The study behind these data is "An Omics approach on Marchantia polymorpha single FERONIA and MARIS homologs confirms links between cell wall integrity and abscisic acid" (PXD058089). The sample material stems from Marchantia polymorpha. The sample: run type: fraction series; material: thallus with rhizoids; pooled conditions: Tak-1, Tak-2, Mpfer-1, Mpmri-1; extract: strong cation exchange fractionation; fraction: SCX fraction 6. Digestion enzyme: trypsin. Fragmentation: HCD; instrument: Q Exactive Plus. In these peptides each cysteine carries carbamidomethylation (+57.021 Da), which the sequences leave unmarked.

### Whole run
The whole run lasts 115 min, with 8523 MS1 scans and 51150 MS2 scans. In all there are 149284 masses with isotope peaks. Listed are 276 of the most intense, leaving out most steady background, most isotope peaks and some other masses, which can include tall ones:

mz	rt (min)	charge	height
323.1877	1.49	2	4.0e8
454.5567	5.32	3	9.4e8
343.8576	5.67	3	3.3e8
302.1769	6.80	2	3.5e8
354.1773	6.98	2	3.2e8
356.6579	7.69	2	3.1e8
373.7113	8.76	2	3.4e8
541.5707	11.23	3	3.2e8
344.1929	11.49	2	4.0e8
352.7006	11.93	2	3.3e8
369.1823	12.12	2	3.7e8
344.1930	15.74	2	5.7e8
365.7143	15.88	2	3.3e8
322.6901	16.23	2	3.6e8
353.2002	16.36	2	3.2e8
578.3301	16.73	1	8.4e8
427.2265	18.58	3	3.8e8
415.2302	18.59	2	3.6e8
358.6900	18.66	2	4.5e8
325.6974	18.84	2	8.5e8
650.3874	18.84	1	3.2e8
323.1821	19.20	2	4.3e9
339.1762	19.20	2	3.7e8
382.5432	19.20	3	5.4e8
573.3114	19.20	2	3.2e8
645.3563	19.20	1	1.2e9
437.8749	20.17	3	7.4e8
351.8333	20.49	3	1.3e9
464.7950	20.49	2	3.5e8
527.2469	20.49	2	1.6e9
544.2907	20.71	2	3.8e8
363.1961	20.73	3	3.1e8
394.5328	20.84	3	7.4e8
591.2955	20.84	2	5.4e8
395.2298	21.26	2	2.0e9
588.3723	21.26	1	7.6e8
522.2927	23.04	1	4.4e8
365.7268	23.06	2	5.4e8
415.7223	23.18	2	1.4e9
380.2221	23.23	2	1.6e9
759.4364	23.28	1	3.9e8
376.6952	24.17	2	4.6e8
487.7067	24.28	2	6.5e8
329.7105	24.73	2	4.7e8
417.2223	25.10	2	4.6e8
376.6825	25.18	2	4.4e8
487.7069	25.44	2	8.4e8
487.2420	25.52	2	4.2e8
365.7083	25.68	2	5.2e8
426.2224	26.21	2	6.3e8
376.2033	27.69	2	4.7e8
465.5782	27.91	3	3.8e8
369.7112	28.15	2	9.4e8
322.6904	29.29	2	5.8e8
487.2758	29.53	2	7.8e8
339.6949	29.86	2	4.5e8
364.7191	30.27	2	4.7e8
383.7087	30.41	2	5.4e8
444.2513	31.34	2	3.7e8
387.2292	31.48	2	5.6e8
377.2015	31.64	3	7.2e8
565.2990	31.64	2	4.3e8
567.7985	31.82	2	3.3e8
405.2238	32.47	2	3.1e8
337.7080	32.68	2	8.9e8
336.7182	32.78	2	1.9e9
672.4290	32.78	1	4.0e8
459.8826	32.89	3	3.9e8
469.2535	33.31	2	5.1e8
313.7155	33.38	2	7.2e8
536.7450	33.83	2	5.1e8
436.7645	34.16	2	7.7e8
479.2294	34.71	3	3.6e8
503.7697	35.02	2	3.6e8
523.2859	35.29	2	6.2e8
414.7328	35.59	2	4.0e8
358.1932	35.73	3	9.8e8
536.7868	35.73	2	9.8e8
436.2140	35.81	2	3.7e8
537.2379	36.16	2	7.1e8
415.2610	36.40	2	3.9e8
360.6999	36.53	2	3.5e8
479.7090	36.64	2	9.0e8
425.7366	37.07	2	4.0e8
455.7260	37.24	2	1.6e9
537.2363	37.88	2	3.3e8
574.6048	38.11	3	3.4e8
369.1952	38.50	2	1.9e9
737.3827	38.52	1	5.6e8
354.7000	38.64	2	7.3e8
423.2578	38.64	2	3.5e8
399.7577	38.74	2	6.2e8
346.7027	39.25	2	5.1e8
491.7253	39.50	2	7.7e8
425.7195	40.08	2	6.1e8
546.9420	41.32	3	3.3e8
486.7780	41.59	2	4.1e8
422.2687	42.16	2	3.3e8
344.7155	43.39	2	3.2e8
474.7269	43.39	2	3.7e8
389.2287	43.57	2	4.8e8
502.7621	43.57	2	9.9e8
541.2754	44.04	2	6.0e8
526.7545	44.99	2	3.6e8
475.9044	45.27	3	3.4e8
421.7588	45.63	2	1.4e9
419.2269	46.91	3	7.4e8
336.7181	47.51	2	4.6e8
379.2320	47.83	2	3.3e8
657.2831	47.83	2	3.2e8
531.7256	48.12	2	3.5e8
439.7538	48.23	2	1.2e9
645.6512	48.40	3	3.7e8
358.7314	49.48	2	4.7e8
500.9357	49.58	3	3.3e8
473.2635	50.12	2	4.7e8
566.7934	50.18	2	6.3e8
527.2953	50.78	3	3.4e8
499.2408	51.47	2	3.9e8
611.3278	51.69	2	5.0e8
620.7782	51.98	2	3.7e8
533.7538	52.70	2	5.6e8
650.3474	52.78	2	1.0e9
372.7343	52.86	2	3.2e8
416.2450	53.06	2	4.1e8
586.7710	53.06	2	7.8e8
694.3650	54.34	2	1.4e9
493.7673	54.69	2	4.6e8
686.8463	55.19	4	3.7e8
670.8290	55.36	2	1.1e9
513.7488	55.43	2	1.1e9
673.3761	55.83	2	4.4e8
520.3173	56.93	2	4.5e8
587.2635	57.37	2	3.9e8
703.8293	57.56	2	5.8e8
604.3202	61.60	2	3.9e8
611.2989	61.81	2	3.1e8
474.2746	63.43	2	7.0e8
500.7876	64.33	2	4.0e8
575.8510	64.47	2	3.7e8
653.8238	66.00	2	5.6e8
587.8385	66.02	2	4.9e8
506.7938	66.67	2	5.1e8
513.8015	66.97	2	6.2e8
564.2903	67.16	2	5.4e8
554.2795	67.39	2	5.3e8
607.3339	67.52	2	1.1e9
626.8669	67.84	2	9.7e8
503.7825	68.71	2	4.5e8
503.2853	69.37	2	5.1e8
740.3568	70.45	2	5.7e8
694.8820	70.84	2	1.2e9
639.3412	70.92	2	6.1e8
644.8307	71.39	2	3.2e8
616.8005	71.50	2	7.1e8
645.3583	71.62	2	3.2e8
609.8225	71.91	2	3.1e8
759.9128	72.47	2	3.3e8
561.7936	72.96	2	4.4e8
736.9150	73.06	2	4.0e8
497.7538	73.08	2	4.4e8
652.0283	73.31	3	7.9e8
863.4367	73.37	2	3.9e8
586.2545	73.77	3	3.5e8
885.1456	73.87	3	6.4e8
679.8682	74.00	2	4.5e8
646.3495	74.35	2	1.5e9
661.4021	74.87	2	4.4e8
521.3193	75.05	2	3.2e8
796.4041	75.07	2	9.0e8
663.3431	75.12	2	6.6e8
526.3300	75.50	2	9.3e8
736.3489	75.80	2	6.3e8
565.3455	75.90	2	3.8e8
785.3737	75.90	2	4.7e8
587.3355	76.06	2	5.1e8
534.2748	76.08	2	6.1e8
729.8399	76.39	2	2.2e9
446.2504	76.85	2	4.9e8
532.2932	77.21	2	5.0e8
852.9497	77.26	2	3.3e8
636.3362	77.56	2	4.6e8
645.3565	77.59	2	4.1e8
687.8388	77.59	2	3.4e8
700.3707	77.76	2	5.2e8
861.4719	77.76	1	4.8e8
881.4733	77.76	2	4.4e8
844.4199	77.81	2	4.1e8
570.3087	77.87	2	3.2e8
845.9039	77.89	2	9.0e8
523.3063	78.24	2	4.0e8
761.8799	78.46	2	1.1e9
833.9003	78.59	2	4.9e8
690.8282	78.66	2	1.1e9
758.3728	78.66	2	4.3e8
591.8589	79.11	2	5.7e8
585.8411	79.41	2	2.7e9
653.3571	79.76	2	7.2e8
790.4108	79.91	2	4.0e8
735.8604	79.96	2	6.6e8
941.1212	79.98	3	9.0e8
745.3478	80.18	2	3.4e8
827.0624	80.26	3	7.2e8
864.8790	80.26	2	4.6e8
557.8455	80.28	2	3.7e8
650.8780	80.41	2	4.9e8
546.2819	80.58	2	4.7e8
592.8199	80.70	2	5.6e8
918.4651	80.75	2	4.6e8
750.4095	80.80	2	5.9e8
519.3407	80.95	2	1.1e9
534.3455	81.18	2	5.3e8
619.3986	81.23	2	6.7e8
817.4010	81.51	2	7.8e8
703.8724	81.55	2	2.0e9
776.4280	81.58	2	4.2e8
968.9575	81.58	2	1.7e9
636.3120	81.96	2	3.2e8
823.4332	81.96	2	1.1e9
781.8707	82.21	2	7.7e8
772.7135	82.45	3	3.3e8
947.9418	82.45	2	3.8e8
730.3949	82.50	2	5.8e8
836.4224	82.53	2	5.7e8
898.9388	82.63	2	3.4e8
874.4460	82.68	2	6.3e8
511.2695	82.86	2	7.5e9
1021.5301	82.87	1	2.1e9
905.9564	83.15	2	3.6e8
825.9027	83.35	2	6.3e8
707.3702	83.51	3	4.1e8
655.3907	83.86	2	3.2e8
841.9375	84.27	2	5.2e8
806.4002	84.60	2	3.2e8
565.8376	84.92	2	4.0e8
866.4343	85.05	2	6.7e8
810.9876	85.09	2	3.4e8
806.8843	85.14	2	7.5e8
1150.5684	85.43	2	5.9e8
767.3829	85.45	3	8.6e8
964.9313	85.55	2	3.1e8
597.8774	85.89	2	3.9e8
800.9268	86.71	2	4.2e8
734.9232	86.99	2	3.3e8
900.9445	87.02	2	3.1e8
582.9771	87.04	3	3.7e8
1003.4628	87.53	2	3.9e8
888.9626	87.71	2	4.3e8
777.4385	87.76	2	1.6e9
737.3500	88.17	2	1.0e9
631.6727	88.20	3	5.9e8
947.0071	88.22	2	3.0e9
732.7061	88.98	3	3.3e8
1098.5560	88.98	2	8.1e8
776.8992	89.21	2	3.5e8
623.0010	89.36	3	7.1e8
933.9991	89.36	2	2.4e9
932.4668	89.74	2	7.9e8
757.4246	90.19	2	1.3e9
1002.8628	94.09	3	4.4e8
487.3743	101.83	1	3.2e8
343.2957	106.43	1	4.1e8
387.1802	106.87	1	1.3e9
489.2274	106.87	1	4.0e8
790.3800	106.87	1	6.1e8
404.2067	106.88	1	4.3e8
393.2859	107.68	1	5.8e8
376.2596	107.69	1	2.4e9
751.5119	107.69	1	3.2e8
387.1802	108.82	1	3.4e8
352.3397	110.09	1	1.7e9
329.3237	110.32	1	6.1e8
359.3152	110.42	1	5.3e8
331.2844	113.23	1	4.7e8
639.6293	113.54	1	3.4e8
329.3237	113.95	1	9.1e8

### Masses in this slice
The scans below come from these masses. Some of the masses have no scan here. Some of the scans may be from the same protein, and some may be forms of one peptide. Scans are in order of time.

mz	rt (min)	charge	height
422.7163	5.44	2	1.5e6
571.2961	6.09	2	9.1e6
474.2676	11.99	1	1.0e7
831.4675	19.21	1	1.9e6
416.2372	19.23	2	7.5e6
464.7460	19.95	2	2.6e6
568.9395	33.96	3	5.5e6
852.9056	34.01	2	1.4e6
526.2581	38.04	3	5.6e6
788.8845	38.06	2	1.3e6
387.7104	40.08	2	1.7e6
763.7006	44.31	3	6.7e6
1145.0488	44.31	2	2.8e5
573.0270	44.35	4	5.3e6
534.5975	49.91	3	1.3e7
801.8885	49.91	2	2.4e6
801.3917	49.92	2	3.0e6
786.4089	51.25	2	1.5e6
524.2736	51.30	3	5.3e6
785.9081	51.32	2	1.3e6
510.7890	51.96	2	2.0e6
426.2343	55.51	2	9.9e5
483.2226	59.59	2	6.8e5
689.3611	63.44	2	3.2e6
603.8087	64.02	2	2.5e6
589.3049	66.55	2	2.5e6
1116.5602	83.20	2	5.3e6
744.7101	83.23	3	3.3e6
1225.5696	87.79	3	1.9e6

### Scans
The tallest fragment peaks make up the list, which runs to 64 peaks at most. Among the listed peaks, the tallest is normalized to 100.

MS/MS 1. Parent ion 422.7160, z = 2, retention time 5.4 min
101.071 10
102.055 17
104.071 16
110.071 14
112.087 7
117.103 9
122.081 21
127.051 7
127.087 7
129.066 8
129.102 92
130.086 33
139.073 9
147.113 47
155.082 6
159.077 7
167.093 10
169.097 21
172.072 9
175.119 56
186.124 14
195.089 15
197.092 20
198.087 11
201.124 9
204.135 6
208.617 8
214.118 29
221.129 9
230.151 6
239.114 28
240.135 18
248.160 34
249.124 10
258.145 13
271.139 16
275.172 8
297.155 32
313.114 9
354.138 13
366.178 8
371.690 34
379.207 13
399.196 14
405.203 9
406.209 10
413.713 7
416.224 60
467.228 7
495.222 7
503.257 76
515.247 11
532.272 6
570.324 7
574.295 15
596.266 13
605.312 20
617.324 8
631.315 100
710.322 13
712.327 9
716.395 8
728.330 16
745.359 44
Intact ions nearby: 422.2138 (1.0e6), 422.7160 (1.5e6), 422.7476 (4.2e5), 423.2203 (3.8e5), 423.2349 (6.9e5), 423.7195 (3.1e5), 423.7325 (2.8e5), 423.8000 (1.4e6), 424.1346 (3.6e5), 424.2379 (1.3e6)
Fragment matches:
ion	m/z
y1 +R	175.12
y4 +PGS	416.22
y4^2	208.62
y5 +S	503.26
y6 +A	574.30
y7 +G	631.32
y8 +N	745.36
b2 +VN	214.12
b3 +G	271.14
y4-NH3	399.20
y8-NH3	728.33
b2-NH3	197.09
a2	186.12
precursor-H2O^2	413.71
R-NH3 immonium	112.09
Peptide: VNGASPGSR
ID confidence: firm
Close rivals: none found
Protein: NAD(P)-binding domain-containing protein (AXG93_685s1050, A0A176WFE3)

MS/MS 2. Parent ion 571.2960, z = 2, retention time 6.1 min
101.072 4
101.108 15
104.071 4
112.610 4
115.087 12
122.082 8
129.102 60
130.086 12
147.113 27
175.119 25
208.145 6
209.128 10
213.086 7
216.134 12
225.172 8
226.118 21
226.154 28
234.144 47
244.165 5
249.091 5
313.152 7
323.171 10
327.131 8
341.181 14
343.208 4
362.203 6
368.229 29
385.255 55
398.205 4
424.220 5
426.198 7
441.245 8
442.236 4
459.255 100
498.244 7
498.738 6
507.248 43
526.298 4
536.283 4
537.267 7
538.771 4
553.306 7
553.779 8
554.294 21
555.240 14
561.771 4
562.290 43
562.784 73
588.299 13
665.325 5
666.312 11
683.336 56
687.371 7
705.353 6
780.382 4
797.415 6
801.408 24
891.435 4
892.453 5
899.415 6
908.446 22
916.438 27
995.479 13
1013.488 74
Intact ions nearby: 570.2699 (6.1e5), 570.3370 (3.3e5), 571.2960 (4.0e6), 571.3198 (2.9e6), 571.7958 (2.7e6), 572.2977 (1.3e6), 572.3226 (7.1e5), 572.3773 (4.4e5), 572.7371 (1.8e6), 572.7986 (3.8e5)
Fragment matches:
ion	m/z
y1 +K	147.11
y2 +S	234.14
y3 +Q	362.20
y4 +P	459.26
y5 +E	588.30
y6 +V	687.37
y7 +N	801.41
y8 +D	916.44
y9 +P	1013.49
y9^2	507.25
b2 +KP	226.15
b3 +D	341.18
b5 +NV	554.29
b6 +E	683.34
b7 +P	780.38
b8 +Q	908.45
b9 +S	995.48
b9^2	498.24
y1-H2O	129.10
y1-NH3	130.09
y2-H2O	216.13
y4-H2O	441.25
y8-NH3	899.42
y9-NH3^2	498.74
b2-H2O	208.15
b2-NH3	209.13
b3-H2O	323.17
b5-H2O	536.28
b5-NH3	537.27
b6-H2O	665.33
b6-NH3	666.31
a1	101.11
a5	526.30
precursor-H2O^2	562.29
precursor-NH3^2	562.78
internal PD	213.09
internal PQ	226.12
internal PQS	313.15
internal PDN	327.13
internal PDNV	426.20
internal PDNVE	555.24
Q immonium	101.07
Peptide: KPDNVEPQSK
ID confidence: firm
Close rivals: none found
Protein: NAD(P)-binding domain-containing protein (AXG93_685s1050, A0A176WFE3)

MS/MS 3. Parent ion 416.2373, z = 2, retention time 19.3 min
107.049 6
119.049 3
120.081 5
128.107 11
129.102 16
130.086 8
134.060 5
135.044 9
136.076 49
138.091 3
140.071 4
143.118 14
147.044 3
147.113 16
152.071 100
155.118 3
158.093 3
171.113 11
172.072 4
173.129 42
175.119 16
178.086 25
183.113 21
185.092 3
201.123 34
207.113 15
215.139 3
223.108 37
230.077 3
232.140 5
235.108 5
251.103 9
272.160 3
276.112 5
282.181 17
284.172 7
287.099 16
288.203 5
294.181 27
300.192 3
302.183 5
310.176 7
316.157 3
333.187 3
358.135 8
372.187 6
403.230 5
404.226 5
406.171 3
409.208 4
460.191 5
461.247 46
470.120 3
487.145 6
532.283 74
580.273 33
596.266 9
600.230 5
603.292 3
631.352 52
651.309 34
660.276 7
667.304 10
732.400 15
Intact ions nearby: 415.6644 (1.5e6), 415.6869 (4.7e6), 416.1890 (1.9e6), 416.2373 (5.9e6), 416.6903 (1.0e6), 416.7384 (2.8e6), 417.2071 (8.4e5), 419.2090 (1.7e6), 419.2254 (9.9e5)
Fragment matches:
ion	m/z
y1 +R	175.12
y2 +G	232.14
y3 +T	333.19
y4 +A	404.23
y5 +G	461.25
y6 +A	532.28
y7 +V	631.35
y8 +T	732.40
b2 +VT	201.12
b3 +V	300.19
y1-NH3	158.09
b2-H2O	183.11
b3-H2O	282.18
a2	173.13
internal TVA	272.16
Peptide: VTVAGATGR
ID confidence: firm
Close rivals: none found
Protein: NAD(P)-binding domain-containing protein (AXG93_685s1050, A0A176WFE3)

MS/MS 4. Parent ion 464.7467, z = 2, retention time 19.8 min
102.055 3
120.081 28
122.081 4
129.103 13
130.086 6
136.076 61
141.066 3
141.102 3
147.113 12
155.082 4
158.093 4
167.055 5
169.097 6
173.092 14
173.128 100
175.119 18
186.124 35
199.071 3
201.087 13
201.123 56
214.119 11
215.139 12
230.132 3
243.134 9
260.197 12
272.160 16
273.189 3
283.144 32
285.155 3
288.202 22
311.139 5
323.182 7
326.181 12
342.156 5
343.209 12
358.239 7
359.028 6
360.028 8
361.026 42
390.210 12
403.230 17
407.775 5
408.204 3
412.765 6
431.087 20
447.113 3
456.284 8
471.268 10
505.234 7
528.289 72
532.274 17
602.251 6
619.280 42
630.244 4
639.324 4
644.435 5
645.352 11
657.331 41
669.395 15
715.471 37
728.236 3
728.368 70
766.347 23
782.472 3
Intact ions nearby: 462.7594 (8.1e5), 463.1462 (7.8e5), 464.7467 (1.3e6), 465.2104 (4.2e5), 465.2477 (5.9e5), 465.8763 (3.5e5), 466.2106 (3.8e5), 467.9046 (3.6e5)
Fragment matches:
ion	m/z
y1 +R	175.12
y3 +PA	343.21
y5 +GA	471.27
y6 +G	528.29
y7 +E	657.33
y8 +A	728.37
b2 +SL	201.12
b3 +A	272.16
y1-NH3	158.09
y3-NH3	326.18
y7-H2O	639.32
a2	173.13
E immonium	102.06
Peptide: SLAEGGAPAR
ID confidence: firm
Close rivals: none found
Protein: galactinol--sucrose galactosyltransferase (Mp_3g19770, A0AAF6B2P3)

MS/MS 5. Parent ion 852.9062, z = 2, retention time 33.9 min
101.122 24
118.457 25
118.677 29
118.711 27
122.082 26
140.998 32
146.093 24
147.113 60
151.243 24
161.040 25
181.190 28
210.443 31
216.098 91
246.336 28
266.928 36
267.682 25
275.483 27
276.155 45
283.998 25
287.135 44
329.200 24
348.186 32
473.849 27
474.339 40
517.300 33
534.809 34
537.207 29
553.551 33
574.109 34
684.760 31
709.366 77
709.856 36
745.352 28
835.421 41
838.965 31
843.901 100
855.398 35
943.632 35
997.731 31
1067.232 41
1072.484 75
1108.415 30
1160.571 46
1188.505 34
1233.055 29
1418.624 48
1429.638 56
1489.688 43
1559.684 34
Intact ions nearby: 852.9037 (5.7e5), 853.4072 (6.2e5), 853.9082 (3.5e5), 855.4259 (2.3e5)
Fragment matches:
ion	m/z
y1 +K	147.11
y2 +E	276.16
y5 +GAL	517.30
y11	1160.57
y14 +AEE	1489.69
y14^2	745.35
b2 +SQ	216.10
b3 +A	287.14
b11	1188.51
b14 +GAL	1429.64
precursor-H2O^2	843.90
Peptide: SQAEEAGERTEGALEK
ID confidence: good
Close rivals: none found
Protein: NAD(P)-binding domain-containing protein (AXG93_685s1050, A0A176WFE3)

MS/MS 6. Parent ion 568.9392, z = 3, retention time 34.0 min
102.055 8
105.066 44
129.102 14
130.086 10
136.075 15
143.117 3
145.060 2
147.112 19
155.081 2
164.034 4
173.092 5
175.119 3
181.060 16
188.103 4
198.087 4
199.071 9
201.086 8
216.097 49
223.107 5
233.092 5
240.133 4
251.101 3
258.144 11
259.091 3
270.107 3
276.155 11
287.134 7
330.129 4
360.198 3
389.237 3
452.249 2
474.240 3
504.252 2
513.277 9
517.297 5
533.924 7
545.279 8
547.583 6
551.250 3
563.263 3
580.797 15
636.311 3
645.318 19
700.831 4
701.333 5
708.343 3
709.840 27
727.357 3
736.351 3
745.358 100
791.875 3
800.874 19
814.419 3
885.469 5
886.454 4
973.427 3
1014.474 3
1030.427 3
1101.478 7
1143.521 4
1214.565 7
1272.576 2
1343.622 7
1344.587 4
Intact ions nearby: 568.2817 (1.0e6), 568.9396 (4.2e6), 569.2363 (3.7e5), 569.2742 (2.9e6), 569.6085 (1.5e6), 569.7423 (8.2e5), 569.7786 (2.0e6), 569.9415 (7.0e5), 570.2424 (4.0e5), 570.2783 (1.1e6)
Same neutral mass as scan 5, in a different charge state and at about the same time. Recurring here: scan 5's b2, b3, y1, y2, y5 and y14^2.
Fragment matches:
ion	m/z
y1 +K	147.11
y2 +E	276.16
y3 +L	389.24
y5 +GA	517.30
y8^2 +RTE	452.25
y10^2 +GE	545.28
y11^2 +A	580.80
y12^2 +E	645.32
y13^2 +E	709.84
y14^2 +A	745.36
b2 +SQ	216.10
b3 +A	287.13
y1-H2O	129.10
y1-NH3	130.09
y2-H2O	258.14
y8-H2O	885.47
y8-NH3	886.45
y12-H2O^2	636.31
y13-H2O^2	700.83
y13-NH3^2	701.33
y14-H2O^2	736.35
y15-NH3^2	800.87
b2-H2O	198.09
b2-NH3	199.07
b3-NH3	270.11
a2	188.10
precursor-NH3^3	563.26
internal AE-CO	173.09
internal AE	201.09
internal EE	259.09
internal AEE	330.13
E immonium	102.06
Peptide: SQAEEAGERTEGALEK
ID confidence: firm
Close rivals: none found
Protein: NAD(P)-binding domain-containing protein (AXG93_685s1050, A0A176WFE3)

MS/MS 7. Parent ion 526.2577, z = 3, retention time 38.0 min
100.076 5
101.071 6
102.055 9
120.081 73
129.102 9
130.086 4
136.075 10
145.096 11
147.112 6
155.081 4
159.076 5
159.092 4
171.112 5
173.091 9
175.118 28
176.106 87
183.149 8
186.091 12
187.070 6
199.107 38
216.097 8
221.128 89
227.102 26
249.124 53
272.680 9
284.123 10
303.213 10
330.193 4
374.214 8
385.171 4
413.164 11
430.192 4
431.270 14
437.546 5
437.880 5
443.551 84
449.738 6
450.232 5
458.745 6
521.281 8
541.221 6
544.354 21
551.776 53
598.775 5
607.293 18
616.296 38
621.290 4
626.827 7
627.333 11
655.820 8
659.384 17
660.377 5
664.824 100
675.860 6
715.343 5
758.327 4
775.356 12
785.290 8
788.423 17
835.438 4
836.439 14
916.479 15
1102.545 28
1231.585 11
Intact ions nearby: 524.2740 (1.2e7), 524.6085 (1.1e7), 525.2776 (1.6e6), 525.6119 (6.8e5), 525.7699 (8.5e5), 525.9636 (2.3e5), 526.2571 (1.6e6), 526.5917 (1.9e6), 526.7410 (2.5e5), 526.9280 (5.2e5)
Fragment matches:
ion	m/z
y1 +R	175.12
y2 +K	303.21
y3 +Q	431.27
y4 +L	544.35
y4^2	272.68
y5 +D	659.38
y5^2	330.19
y6 +E	788.42
y7 +Q	916.48
y7^2	458.75
y9 +GE	1102.55
y9^2	551.78
y10 +E	1231.59
y10^2	616.30
y11^2 +P	664.82
y11^3	443.55
y12^2 +T	715.34
b2 +FT	249.12
y7-H2O^2	449.74
y7-NH3^2	450.23
y10-H2O^2	607.29
y11-H2O^2	655.82
a2	221.13
internal EG-CO	159.08
internal TP-CO	171.11
internal EG	187.07
internal TP	199.11
internal PE	227.10
internal PEG	284.12
internal TPEG	385.17
internal PEGE	413.16
internal PEGEQ	541.22
Q immonium	101.07
E immonium	102.06
F immonium	120.08
Peptide: FTPEGEQEDLQKR
ID confidence: firm
Close rivals: none found
Protein: NAD(P)-binding domain-containing protein (AXG93_685s1050, A0A176WFE3)

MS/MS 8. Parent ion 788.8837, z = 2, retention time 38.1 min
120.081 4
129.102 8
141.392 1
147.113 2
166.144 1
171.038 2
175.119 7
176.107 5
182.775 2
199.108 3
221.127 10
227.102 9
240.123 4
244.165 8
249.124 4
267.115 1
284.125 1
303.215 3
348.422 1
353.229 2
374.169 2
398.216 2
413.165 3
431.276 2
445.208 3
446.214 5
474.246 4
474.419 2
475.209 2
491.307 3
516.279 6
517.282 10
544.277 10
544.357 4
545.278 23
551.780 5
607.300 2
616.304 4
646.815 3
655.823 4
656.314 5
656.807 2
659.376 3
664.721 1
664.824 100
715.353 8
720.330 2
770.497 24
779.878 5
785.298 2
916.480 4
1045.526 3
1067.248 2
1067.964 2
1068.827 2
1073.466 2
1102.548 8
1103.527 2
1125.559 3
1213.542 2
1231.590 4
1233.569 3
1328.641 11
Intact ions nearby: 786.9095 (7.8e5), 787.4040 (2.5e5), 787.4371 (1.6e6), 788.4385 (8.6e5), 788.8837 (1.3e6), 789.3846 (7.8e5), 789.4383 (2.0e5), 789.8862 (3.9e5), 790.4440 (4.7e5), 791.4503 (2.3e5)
The same neutral mass as scan 7, at another charge and at about the same time. The peaks in common include that scan's y5, y7, y9, y9^2, y10, y10^2, y11^2 and y12^2.
Fragment matches:
ion	m/z
y1 +R	175.12
y2 +K	303.22
y3 +Q	431.28
y4 +L	544.36
y5 +D	659.38
y7 +QE	916.48
y8 +E	1045.53
y9 +G	1102.55
y9^2	551.78
y10 +E	1231.59
y10^2	616.30
y11 +P	1328.64
y11^2	664.82
y12^2 +T	715.35
b2 +FT	249.12
y10-H2O^2	607.30
y11-H2O^2	655.82
y11-NH3^2	656.31
a2	221.13
precursor-H2O^2	779.88
internal TP	199.11
internal PE	227.10
internal PEG	284.13
internal PEGE	413.17
F immonium	120.08
Peptide: FTPEGEQEDLQKR
ID confidence: firm
Close rivals: none found
Protein: NAD(P)-binding domain-containing protein (AXG93_685s1050, A0A176WFE3)

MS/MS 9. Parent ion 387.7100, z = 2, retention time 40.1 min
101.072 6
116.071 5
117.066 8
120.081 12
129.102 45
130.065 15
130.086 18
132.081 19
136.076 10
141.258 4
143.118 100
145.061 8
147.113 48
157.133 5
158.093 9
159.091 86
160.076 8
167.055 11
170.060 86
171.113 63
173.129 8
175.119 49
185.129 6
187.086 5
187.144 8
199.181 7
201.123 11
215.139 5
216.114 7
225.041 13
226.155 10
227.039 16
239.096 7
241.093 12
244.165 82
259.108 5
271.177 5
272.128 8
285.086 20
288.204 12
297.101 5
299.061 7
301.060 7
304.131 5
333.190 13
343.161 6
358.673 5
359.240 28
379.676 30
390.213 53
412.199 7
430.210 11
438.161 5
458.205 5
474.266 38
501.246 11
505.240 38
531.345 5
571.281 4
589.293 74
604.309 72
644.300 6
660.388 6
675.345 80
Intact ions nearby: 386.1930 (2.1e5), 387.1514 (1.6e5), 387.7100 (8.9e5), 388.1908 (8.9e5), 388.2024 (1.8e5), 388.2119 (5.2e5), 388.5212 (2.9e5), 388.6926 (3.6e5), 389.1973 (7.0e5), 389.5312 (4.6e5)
Fragment matches:
ion	m/z
y1 +K	147.11
y2 +W	333.19
y3 +G	390.21
y4 +D	505.24
y5 +V	604.31
y6 +A	675.35
b2 +VA	171.11
y1-H2O	129.10
y1-NH3	130.09
a2	143.12
internal AVDG	343.16
internal VDGW	458.21
W immonium	159.09
Peptide: VAVDGWK
ID confidence: firm
Close rivals: none found
Protein: galactinol--sucrose galactosyltransferase (Mp_3g19770, A0AAF6B2P3)

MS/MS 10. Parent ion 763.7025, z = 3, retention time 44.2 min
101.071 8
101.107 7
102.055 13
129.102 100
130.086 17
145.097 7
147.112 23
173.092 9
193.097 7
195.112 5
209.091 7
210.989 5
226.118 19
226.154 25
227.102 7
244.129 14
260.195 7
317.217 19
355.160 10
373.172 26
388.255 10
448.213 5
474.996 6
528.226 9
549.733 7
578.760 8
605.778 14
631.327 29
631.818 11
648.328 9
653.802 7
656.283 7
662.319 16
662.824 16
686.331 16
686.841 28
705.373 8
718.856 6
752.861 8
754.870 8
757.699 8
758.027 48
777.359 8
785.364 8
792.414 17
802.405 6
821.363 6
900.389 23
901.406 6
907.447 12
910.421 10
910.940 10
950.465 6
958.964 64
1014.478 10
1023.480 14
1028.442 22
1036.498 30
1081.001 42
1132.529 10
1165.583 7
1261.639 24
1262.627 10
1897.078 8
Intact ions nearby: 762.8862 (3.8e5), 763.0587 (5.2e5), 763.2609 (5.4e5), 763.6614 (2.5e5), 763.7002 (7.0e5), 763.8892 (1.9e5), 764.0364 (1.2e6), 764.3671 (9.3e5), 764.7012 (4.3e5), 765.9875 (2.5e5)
Fragment matches:
ion	m/z
y1 +K	147.11
y2 +L	260.20
y3 +G	317.22
y4 +A	388.26
y8	792.41
y9 +D	907.45
y10 +E	1036.50
y12 +PK	1261.64
y12^2	631.33
y14^2 +DQ	752.86
y15^2 +V	802.41
y18^2 +PSE	958.96
y19^2 +E	1023.48
y20^2 +D	1081.00
b2 +KD	244.13
b3 +E	373.17
b7	785.36
b8 +D	900.39
b9 +Q	1028.44
b15^2	821.36
y1-H2O	129.10
y1-NH3	130.09
y13-NH3^2	686.84
y18-NH3^2	950.47
y19-H2O^2	1014.48
b2-H2O	226.12
b2-NH3	227.10
b3-H2O	355.16
a1	101.11
precursor-H2O^3	757.70
precursor-NH3^3	758.03
internal PK	226.15
internal PSEVD	528.23
internal PSEVDQ	656.28
Q immonium	101.07
E immonium	102.06
Peptide: KDEPSEVDQPKEDSGPYAGLK
ID confidence: firm
Close rivals: none found
Protein: NAD(P)-binding domain-containing protein (AXG93_685s1050, A0A176WFE3)

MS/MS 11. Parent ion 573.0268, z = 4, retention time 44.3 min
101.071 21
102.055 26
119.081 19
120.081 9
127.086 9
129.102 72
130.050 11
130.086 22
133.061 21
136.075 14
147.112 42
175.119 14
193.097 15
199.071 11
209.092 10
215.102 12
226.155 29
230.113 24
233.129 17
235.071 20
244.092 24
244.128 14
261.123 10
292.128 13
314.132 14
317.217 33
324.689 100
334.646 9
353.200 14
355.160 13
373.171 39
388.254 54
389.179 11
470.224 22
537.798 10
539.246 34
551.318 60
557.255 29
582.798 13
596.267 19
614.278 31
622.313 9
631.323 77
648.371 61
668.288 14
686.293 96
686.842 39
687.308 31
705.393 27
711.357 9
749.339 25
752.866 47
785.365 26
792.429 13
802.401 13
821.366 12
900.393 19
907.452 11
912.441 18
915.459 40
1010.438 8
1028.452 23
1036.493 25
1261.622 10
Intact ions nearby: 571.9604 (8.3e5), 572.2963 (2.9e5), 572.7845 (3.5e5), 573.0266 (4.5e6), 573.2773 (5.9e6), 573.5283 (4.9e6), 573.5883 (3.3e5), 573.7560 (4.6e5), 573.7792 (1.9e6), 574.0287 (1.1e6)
Same neutral mass as scan 10, at another charge and at about the same time. The peaks in common include that scan's y3, y4, y8, y9, y10, y12^2, y14^2 and y15^2.
Fragment matches:
ion	m/z
y1 +K	147.11
y3 +GL	317.22
y4 +A	388.25
y5 +Y	551.32
y6 +P	648.37
y6^2	324.69
y7 +G	705.39
y7^2	353.20
y8 +S	792.43
y9 +D	907.45
y10 +E	1036.49
y11^2 +K	582.80
y12^2 +P	631.32
y14^2 +DQ	752.87
y15^2 +V	802.40
b2 +KD	244.13
b3 +E	373.17
b4 +P	470.22
b5 +S	557.26
b6 +E	686.29
b7 +V	785.37
b8 +D	900.39
b9 +Q	1028.45
b13^2	749.34
b15^2 +SG	821.37
y1-H2O	129.10
y1-NH3	130.09
y12-H2O^2	622.31
y13-NH3^2	686.84
b3-H2O	355.16
b5-H2O	539.25
b6-H2O	668.29
b6-H2O^2	334.65
b9-H2O	1010.44
internal VD	215.10
internal PK	226.16
internal PY-CO	233.13
internal DQ	244.09
internal PY	261.12
internal YAG	292.13
internal EPS	314.13
internal GPYA	389.18
internal PKEDSG	614.28
Q immonium	101.07
E immonium	102.06
Y immonium	136.08
Peptide: KDEPSEVDQPKEDSGPYAGLK
ID confidence: firm
Close rivals: none found
Protein: NAD(P)-binding domain-containing protein (AXG93_685s1050, A0A176WFE3)

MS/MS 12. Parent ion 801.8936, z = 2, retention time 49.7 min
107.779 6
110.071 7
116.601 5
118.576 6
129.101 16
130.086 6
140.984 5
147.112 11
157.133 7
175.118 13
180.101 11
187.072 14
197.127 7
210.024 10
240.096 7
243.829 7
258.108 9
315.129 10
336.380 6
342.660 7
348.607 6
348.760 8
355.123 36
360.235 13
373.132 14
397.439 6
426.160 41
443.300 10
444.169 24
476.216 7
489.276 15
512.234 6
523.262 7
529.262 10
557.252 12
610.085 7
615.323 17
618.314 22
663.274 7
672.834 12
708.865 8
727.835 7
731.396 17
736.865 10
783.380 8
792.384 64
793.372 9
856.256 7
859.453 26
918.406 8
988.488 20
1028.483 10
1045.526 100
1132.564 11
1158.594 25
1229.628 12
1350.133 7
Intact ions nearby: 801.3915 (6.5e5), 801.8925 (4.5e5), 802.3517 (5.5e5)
Fragment matches:
ion	m/z
y1 +K	147.11
y3 +GR	360.24
y4 +E	489.28
y5 +E	618.31
y6 +L	731.40
y7 +Q	859.45
y8 +E	988.49
y9 +G	1045.53
y9^2	523.26
y10 +L	1158.59
y11 +A	1229.63
y11^2	615.32
y12^2 +D	672.83
y14^2 +GA	736.87
b2 +EG	187.07
b3 +A	258.11
b4 +D	373.13
b5 +A	444.17
b6 +L	557.25
y1-H2O	129.10
y1-NH3	130.09
y9-NH3	1028.48
b3-H2O	240.10
b4-H2O	355.12
b5-H2O	426.16
precursor-H2O^2	792.38
internal GEQ	315.13
Peptide: EGADALGEQLEEGRK with an M+1 precursor
ID confidence: firm
Close rivals: none found
Protein: NAD(P)-binding domain-containing protein (AXG93_685s1050, A0A176WFE3)

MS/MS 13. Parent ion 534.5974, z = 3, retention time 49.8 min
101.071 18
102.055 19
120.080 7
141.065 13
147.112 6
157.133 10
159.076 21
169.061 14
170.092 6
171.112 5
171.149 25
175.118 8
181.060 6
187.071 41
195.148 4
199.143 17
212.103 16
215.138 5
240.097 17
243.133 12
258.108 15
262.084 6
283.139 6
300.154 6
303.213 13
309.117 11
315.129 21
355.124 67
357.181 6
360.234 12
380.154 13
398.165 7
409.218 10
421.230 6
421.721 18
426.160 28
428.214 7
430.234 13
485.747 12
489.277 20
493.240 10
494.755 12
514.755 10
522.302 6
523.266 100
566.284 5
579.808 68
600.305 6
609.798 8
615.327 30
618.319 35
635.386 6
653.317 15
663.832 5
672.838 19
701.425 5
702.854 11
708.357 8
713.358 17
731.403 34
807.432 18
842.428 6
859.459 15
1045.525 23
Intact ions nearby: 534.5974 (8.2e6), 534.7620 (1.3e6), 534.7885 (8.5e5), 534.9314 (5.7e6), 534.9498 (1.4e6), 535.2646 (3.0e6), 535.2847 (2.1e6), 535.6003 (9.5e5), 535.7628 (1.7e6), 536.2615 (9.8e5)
Fragment matches:
ion	m/z
y1 +K	147.11
y2 +R	303.21
y3 +G	360.23
y4 +E	489.28
y5 +E	618.32
y6 +L	731.40
y7 +Q	859.46
y7^2	430.23
y8^2 +E	494.76
y9 +G	1045.53
y9^2	523.27
y10^2 +L	579.81
y11^2 +A	615.33
y12^2 +D	672.84
y13^2 +A	708.36
b2 +EG	187.07
b3 +A	258.11
y5-H2O	600.31
y7-NH3	842.43
y7-H2O^2	421.23
y7-NH3^2	421.72
y8-H2O^2	485.75
y9-NH3^2	514.76
y12-H2O^2	663.83
b2-H2O	169.06
b3-H2O	240.10
b4-H2O	355.12
b5-H2O	426.16
a1	102.06
a2	159.08
internal LG	171.11
internal LE-CO	215.14
internal LE	243.13
internal DAL	300.15
internal GEQ	315.13
internal LGEQ	428.21
Q immonium	101.07
Peptide: EGADALGEQLEEGRK
ID confidence: firm
Close rivals: none found
Protein: NAD(P)-binding domain-containing protein (AXG93_685s1050, A0A176WFE3)

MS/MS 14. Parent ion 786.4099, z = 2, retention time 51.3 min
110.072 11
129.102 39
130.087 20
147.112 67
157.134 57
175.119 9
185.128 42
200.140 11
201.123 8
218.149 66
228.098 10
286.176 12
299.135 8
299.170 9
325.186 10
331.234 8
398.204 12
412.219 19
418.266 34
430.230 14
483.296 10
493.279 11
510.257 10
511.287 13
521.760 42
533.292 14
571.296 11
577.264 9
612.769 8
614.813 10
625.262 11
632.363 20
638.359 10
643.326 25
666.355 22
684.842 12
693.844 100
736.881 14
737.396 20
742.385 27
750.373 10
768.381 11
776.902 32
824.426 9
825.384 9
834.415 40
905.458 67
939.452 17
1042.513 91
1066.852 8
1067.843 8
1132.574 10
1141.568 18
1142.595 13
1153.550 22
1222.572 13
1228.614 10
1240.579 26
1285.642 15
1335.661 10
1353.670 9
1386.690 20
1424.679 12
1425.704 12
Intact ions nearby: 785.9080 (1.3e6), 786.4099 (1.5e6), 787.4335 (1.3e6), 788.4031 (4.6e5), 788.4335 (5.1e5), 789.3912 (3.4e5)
Fragment matches:
ion	m/z
y1 +K	147.11
y2 +A	218.15
y3 +L	331.23
y4 +S	418.27
y5 +D	533.29
y6 +V	632.36
y8 +SD	834.42
y9 +A	905.46
y10 +H	1042.51
y10^2	521.76
y11^2 +V	571.30
y12 +S	1228.61
y12^2	614.81
y13 +G	1285.64
y13^2	643.33
y14 +T	1386.69
y14^2	693.84
b2 +AI	185.13
b3 +T	286.18
b5 +GS	430.23
b7 +VH	666.36
b8 +A	737.40
b9 +S	824.43
b10 +D	939.45
b12 +VD	1153.55
b13 +S	1240.58
b14 +L	1353.67
y1-H2O	129.10
y1-NH3	130.09
y2-H2O	200.14
y2-NH3	201.12
y14-H2O^2	684.84
b4-H2O	325.19
b5-H2O	412.22
b6-H2O	511.29
b13-H2O	1222.57
b14-H2O	1335.66
a2	157.13
a7	638.36
precursor-H2O^2	776.90
H immonium	110.07
Peptide: AITGSVHASDVDSLAK with an M+1 precursor
ID confidence: firm
Close rivals: none found
Protein: galactinol--sucrose galactosyltransferase (Mp_3g19770, A0AAF6B2P3)

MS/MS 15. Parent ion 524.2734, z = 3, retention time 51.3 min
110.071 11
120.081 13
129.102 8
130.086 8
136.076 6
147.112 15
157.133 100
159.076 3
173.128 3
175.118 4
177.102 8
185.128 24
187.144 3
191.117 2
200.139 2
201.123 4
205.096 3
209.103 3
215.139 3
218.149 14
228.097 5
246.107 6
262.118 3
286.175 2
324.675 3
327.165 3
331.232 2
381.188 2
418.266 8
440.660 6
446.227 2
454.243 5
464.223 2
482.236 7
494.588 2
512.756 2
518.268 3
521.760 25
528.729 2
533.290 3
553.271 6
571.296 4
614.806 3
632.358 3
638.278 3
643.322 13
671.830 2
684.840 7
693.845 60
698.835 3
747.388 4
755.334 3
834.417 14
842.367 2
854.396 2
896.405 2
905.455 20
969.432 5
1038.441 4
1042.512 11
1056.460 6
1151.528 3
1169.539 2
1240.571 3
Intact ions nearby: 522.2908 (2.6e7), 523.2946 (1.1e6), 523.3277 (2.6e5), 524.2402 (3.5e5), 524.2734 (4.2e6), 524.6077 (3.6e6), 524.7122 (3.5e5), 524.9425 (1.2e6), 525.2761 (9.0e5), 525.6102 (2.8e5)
Fragment matches:
ion	m/z
y1 +K	147.11
y2 +A	218.15
y3 +L	331.23
y4 +S	418.27
y5 +D	533.29
y6 +V	632.36
y7 +D	747.39
y8 +S	834.42
y9 +A	905.46
y10 +H	1042.51
y10^2	521.76
y11^2 +V	571.30
y12^2 +S	614.81
y13^2 +G	643.32
y14^2 +T	693.85
b2 +AI	185.13
b3 +T	286.18
b13	1240.57
y1-H2O	129.10
y1-NH3	130.09
y2-H2O	200.14
y2-NH3	201.12
y10-H2O^2	512.76
y14-H2O^2	684.84
b7-H2O^2	324.68
a2	157.13
precursor-H2O^3	518.27
internal TG	159.08
internal IT-CO	187.14
internal HA	209.10
internal IT	215.14
internal TGS-H2O	228.10
internal TGS	246.11
internal GSVH	381.19
H immonium	110.07
Peptide: AITGSVHASDVDSLAK
ID confidence: firm
Close rivals: none found
Protein: galactinol--sucrose galactosyltransferase (Mp_3g19770, A0AAF6B2P3)

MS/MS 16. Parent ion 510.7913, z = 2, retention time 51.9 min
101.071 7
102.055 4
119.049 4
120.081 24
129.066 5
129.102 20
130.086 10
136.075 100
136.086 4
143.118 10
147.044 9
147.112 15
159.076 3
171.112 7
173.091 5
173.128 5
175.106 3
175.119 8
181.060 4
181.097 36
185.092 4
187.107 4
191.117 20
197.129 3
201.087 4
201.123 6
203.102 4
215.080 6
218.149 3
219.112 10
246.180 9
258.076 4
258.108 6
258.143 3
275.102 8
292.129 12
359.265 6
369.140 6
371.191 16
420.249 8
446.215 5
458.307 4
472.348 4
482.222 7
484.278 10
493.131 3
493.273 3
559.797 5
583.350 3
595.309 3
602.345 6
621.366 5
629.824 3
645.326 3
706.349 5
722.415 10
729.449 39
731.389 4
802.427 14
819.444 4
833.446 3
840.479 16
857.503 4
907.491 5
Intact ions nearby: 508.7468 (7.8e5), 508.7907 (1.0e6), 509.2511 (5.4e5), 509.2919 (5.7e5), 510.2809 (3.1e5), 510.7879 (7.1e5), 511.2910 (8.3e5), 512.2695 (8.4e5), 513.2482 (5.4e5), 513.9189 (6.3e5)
Fragment matches:
ion	m/z
y1 +K	147.11
y2 +V	246.18
y3 +I	359.27
y4 +L	472.35
y7 +GAE	729.45
y8 +Q	857.50
b2 +YQ	292.13
y1-H2O	129.10
y1-NH3	130.09
y8-NH3	840.48
y8-H2O^2	420.25
b2-NH3	275.10
internal GAE	258.11
internal GAEL	371.19
Q immonium	101.07
E immonium	102.06
Y immonium	136.08
Peptide: YQGAELIVK
ID confidence: firm
Close rivals: none found
Protein: Autophagy-related protein 16 domain-containing protein (AXG93_4201s1020, A0A176WBJ5)

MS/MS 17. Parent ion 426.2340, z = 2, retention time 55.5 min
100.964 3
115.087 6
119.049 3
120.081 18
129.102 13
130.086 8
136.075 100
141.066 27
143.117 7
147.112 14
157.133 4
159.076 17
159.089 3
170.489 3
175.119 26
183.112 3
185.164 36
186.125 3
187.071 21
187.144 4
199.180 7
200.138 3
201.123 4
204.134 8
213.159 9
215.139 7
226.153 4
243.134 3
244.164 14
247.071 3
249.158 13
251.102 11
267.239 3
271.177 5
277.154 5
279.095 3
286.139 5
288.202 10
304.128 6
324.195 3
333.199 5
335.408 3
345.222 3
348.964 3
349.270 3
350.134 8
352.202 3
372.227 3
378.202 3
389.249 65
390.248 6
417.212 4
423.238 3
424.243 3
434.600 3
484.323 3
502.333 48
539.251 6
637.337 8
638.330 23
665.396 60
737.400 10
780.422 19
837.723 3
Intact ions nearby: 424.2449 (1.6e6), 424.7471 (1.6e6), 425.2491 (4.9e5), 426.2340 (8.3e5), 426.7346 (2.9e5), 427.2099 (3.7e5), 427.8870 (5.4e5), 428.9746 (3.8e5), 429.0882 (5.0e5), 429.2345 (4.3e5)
Fragment matches:
ion	m/z
y1 +R	175.12
y2 +L	288.20
y3 +T	389.25
y4 +L	502.33
y5 +Y	665.40
y5^2	333.20
y6 +D	780.42
b2 +AD	187.07
b3 +Y	350.13
y2-NH3	271.18
y3-NH3	372.23
y4-H2O	484.32
y5-H2O^2	324.20
a2	159.08
internal LT-CO	187.14
internal LT	215.14
internal YL-CO	249.16
internal DY-CO	251.10
internal YL	277.15
internal DY	279.10
internal YLT	378.20
Y immonium	136.08
Peptide: ADYLTLR
ID confidence: firm
Close rivals: none found
Protein: MLO-like protein (MLO, A0AAF6BDU1)

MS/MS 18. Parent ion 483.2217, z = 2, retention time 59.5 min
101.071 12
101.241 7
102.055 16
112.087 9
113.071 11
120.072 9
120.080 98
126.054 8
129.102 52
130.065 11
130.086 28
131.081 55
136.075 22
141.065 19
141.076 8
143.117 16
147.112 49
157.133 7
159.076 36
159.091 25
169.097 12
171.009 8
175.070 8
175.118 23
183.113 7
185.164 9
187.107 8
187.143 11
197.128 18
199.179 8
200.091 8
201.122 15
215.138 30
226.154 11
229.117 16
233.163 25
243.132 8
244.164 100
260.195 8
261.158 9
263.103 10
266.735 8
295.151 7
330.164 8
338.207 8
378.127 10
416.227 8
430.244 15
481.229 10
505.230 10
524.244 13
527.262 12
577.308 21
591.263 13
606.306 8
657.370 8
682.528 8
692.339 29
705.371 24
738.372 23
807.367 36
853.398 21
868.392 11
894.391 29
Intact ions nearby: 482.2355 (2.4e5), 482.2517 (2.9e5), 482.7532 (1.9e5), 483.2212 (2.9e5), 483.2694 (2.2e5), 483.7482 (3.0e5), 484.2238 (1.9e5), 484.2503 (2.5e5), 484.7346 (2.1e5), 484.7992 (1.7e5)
Fragment matches:
ion	m/z
y1 +K	147.11
y2 +P	244.16
y3 +W	430.24
y4 +F	577.31
y5 +D	692.34
y6 +D	807.37
y7 +S	894.39
b2 +AS	159.08
y1-H2O	129.10
y1-NH3	130.09
y2-H2O	226.15
b2-H2O	141.07
a2	131.08
internal DF	263.10
internal DDF	378.13
F immonium	120.08
W immonium	159.09
Peptide: ASDDFWPK
ID confidence: firm
Close rivals: none found
Protein: galactinol--sucrose galactosyltransferase (Mp_3g19770, A0AAF6B2P3)
Apparently also in the isolation window: IDTLDFSR/2 at m/z 483.75, with y1 175.12, b2 229.12, b3 330.16, y4 524.24, y6 738.37, y7 853.40

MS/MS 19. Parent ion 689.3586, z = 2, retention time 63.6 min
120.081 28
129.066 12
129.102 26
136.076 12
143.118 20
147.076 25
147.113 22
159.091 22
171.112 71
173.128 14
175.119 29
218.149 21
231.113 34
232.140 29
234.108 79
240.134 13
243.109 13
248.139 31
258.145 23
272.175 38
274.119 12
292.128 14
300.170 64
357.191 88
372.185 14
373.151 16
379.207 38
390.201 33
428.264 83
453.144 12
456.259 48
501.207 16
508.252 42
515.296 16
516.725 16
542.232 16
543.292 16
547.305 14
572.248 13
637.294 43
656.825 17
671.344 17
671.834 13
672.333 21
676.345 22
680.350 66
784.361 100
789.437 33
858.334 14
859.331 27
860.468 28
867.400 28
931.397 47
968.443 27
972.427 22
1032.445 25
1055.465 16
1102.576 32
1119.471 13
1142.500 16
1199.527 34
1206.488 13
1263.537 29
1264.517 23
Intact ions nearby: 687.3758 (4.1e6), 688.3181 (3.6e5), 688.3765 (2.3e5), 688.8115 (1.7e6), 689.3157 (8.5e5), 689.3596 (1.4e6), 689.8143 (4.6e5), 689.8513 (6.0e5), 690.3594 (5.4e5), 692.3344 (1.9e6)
Fragment matches:
ion	m/z
y1 +K	147.11
y2 +A	218.15
y5 +ESI	547.31
y6 +E	676.35
y7 +L	789.44
y8 +A	860.47
y10 +NQ	1102.58
y1-H2O	129.10
b3-NH3	373.15
b4-NH3	501.21
b5-NH3	572.25
a2	248.14
precursor-H2O^2	680.35
F immonium	120.08
Peptide: QFNQALEESIAK
ID confidence: good
Close rivals: none found
Protein: galactinol--sucrose galactosyltransferase (Mp_3g19770, A0AAF6B2P3)
Apparently also in the isolation window: IGSSTM(ox)FEEFGR/2 at m/z 688.81, with b2 171.11, y1 175.12, y2 232.14, b3 258.15, y3 379.21, y4 508.25, y5 637.29, y6 784.36, y7 931.40, y8 1032.45, y9 1119.47

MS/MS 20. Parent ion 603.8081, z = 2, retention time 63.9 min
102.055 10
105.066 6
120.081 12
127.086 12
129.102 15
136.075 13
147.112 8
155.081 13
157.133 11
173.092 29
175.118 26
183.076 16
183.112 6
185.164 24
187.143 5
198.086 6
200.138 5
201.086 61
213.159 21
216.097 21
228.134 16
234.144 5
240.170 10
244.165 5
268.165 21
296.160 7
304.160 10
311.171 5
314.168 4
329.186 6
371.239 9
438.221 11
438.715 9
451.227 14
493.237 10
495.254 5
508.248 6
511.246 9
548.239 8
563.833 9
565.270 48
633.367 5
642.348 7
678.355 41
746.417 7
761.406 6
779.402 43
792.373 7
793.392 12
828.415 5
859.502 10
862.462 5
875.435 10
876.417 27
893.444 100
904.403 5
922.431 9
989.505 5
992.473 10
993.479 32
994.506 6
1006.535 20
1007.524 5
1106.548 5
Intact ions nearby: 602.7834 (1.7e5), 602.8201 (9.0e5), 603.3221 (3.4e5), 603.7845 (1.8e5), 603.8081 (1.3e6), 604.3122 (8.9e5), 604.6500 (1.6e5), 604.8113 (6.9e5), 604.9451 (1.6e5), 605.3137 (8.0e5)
Fragment matches:
ion	m/z
y1 +R	175.12
y2 +E	304.16
y3 +F	451.23
y4 +N	565.27
y5 +L	678.36
y6 +T	779.40
y7 +N	893.44
y8 +I	1006.54
b2 +EA	201.09
b3 +I	314.17
b6 +NTL	642.35
y4-NH3	548.24
y7-H2O	875.44
y7-NH3	876.42
y7-H2O^2	438.22
y7-NH3^2	438.72
y8-NH3	989.51
y8-NH3^2	495.25
b2-H2O	183.08
b3-H2O	296.16
b5-H2O	511.25
a1	102.06
a2	173.09
internal NT-H2O	198.09
internal IN-CO	200.14
internal NT	216.10
internal IN	228.13
F immonium	120.08
Peptide: EAINTLNFER
ID confidence: firm
Close rivals: none found
Protein: Autophagy-related protein 16 domain-containing protein (AXG93_4201s1020, A0A176WBJ5)

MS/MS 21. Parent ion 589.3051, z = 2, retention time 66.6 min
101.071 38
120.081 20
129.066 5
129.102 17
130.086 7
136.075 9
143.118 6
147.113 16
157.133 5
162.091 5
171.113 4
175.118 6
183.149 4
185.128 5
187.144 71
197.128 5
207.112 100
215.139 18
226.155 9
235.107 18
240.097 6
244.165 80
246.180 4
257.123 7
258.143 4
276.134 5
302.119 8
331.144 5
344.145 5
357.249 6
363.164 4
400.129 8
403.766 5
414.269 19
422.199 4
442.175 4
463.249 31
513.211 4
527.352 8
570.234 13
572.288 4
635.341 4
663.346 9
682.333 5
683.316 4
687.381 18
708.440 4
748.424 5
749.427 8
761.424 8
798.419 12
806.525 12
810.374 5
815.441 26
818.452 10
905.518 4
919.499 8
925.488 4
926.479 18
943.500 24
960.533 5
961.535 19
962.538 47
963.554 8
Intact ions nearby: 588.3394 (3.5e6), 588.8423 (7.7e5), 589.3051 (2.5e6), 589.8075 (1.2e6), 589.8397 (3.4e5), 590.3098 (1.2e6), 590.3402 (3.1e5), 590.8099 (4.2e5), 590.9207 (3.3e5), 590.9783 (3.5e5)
Fragment matches:
ion	m/z
y1 +K	147.11
y2 +P	244.17
y3 +L	357.25
y4 +G	414.27
y5 +L	527.35
y6 +C	687.38
y7 +Q	815.44
y8 +Q	943.50
b2 +SF	235.11
b3 +Q	363.16
y1-H2O	129.10
y1-NH3	130.09
y2-H2O	226.16
y7-NH3	798.42
y8-NH3	926.48
a2	207.11
internal LG-CO	143.12
internal LG	171.11
internal QQ	257.12
internal FQ	276.13
internal CLG	331.14
Q immonium	101.07
F immonium	120.08
Peptide: SFQQCLGLPK
ID confidence: firm
Close rivals: none found
Protein: Cytochrome b561 and DOMON domain-containing protein (AXG93_4831s1000, A0A176W9U2)

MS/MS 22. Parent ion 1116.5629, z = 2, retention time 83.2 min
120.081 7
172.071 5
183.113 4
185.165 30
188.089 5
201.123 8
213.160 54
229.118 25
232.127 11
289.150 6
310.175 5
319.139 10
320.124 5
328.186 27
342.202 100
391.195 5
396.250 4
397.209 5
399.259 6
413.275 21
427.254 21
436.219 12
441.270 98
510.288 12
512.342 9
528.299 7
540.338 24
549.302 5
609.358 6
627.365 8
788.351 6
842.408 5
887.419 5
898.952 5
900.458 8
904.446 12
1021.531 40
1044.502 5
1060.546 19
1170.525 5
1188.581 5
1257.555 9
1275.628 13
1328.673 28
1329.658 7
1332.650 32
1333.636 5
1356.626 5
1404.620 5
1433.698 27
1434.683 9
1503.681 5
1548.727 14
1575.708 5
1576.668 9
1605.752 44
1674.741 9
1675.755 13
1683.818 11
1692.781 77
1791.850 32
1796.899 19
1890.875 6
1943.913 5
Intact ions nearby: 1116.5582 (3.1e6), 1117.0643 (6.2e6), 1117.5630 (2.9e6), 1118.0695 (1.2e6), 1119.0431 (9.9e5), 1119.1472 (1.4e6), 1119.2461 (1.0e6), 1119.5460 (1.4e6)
Fragment matches:
ion	m/z
y2 +NV	232.13
y3 +G	289.15
y4 +F	436.22
y5 +L	549.30
y8 +PEE	904.45
y9 +R	1060.55
y11 +SQ	1275.63
y12 +G	1332.65
y13 +T	1433.70
y14 +D	1548.73
y15 +G	1605.75
y16 +S	1692.78
y17 +V	1791.85
b2 +IV	213.16
b3 +E	342.20
b4 +V	441.27
b5 +V	540.34
b6 +S	627.37
b9 +GDT	900.46
b13	1328.67
b16 +PEE	1683.82
b16^2	842.41
b17 +L	1796.90
b17^2	898.95
y8-NH3	887.42
y16-NH3	1675.76
b6-H2O	609.36
a2	185.17
a4	413.28
a5	512.34
internal GN	172.07
internal VE-CO	201.12
internal VE	229.12
internal VEV-H2O	310.18
internal FGN	319.14
internal VEV	328.19
internal VEVV	427.25
F immonium	120.08
Peptide: IVEVVSGDTGSQRPEELFGNV
ID confidence: firm
Close rivals: none found
Protein: NAD(P)-binding domain-containing protein (AXG93_685s1050, A0A176WFE3)

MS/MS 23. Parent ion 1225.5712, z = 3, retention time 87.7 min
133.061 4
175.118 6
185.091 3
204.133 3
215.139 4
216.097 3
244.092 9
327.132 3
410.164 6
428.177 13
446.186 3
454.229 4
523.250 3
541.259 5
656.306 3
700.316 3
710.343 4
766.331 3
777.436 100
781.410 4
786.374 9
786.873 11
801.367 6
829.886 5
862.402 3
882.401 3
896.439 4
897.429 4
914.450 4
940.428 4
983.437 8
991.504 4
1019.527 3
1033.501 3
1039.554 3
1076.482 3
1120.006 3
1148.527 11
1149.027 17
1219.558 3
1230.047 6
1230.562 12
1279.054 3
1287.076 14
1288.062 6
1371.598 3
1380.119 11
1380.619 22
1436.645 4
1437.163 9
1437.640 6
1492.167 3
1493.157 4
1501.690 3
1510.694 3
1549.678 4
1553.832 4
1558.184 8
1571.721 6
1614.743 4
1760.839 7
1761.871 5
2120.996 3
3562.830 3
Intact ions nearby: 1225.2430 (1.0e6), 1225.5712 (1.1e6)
Fragment matches:
ion	m/z
y2 +GK	204.13
y4 +SY	454.23
y7 +NAA	710.34
y9 +GD	882.40
y10 +T	983.44
y16	1571.72
y16^2	786.37
y17^2 +S	829.89
y22^2	1076.48
y23^2 +S	1120.01
y24^2 +G	1148.53
y25^2 +Y	1230.05
y26^2 +N	1287.08
y27^2 +W	1380.12
y28^2 +L	1436.65
b2 +DQ	244.09
b4 +TT	446.19
b7 +LNQ	801.37
b8 +L	914.45
y27-NH3^2	1371.60
y29-NH3^2	1492.17
b3-H2O	327.13
b4-H2O	428.18
b5-H2O	541.26
b8-H2O	896.44
b8-NH3	897.43
a2	216.10
y16^2+i	786.87
y24^2+i	1149.03
y27^2+i	1380.62
Peptide: DQTTLNQLWNYGSSVSGYSPGPHSLTGDNAASYGK with an M+2 precursor
ID confidence: good
Close rivals: none found
Protein: Cytochrome b561 and DOMON domain-containing protein (AXG93_4831s1000, A0A176W9U2)

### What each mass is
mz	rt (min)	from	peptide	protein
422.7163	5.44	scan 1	VNGASPGSR	NAD(P)-binding domain-containing protein (A0A176WFE3)
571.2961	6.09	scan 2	KPDNVEPQSK	NAD(P)-binding domain-containing protein (A0A176WFE3)
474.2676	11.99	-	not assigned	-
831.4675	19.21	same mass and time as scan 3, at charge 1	VTVAGATGR	NAD(P)-binding domain-containing protein (A0A176WFE3)
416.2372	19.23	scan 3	VTVAGATGR	NAD(P)-binding domain-containing protein (A0A176WFE3)
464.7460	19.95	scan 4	SLAEGGAPAR	galactinol--sucrose galactosyltransferase (A0AAF6B2P3)
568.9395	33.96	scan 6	SQAEEAGERTEGALEK	NAD(P)-binding domain-containing protein (A0A176WFE3)
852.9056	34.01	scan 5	SQAEEAGERTEGALEK	NAD(P)-binding domain-containing protein (A0A176WFE3)
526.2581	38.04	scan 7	FTPEGEQEDLQKR	NAD(P)-binding domain-containing protein (A0A176WFE3)
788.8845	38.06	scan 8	FTPEGEQEDLQKR	NAD(P)-binding domain-containing protein (A0A176WFE3)
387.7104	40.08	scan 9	VAVDGWK	galactinol--sucrose galactosyltransferase (A0AAF6B2P3)
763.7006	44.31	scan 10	KDEPSEVDQPKEDSGPYAGLK	NAD(P)-binding domain-containing protein (A0A176WFE3)
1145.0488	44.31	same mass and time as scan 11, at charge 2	KDEPSEVDQPKEDSGPYAGLK	NAD(P)-binding domain-containing protein (A0A176WFE3)
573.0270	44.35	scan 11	KDEPSEVDQPKEDSGPYAGLK	NAD(P)-binding domain-containing protein (A0A176WFE3)
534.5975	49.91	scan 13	EGADALGEQLEEGRK	NAD(P)-binding domain-containing protein (A0A176WFE3)
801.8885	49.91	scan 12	EGADALGEQLEEGRK with an M+1 precursor	NAD(P)-binding domain-containing protein (A0A176WFE3)
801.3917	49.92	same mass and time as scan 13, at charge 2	EGADALGEQLEEGRK	NAD(P)-binding domain-containing protein (A0A176WFE3)
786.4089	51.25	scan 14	AITGSVHASDVDSLAK with an M+1 precursor	galactinol--sucrose galactosyltransferase (A0AAF6B2P3)
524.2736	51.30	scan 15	AITGSVHASDVDSLAK	galactinol--sucrose galactosyltransferase (A0AAF6B2P3)
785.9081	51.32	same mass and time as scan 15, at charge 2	AITGSVHASDVDSLAK	galactinol--sucrose galactosyltransferase (A0AAF6B2P3)
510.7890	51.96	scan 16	YQGAELIVK	Autophagy-related protein 16 domain-containing protein (A0A176WBJ5)
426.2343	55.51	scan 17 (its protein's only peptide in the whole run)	ADYLTLR	MLO (rests on one peptide)
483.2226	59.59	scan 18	ASDDFWPK	galactinol--sucrose galactosyltransferase (A0AAF6B2P3)
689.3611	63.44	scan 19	QFNQALEESIAK	galactinol--sucrose galactosyltransferase (A0AAF6B2P3)
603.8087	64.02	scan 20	EAINTLNFER	Autophagy-related protein 16 domain-containing protein (A0A176WBJ5)
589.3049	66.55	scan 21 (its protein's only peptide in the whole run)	SFQQCLGLPK	Cytochrome b561 and DOMON domain-containing protein (A0A176W9U2) (rests on one peptide)
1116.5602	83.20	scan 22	IVEVVSGDTGSQRPEELFGNV	NAD(P)-binding domain-containing protein (A0A176WFE3)
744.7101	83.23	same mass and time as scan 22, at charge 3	IVEVVSGDTGSQRPEELFGNV	NAD(P)-binding domain-containing protein (A0A176WFE3)
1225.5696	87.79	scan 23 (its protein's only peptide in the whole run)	DQTTLNQLWNYGSSVSGYSPGPHSLTGDNAASYGK with an M+2 precursor	Cytochrome b561 and DOMON domain-containing protein (A0A176W9U2) (rests on one peptide)

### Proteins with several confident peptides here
- Scans 1, 2, 3, 5, 6, 7, 8, 10, 11, 12, 13 and 22: 8 peptides of NAD(P)-binding domain-containing protein (AXG93_685s1050, A0A176WFE3). These scans cover residues 181-189, 234-246, 373-387, 398-413, 489-498, 515-544 and 729-749 of its 749 residues.
- Scans 4, 9, 14, 15, 18 and 19: 5 peptides of galactinol--sucrose galactosyltransferase (Mp_3g19770, A0AAF6B2P3). These scans cover residues 395-404, 573-584, 613-620 and 759-781 of its 956 residues.
- Scans 16 and 20: 2 peptides of Autophagy-related protein 16 domain-containing protein (AXG93_4201s1020, A0A176WBJ5). These scans cover residues 41-49 and 118-127 of its 509 residues.
- Scans 21 and 23: 2 peptides of Cytochrome b561 and DOMON domain-containing protein (AXG93_4831s1000, A0A176W9U2). These scans cover residues 47-56 and 159-193 of its 414 residues.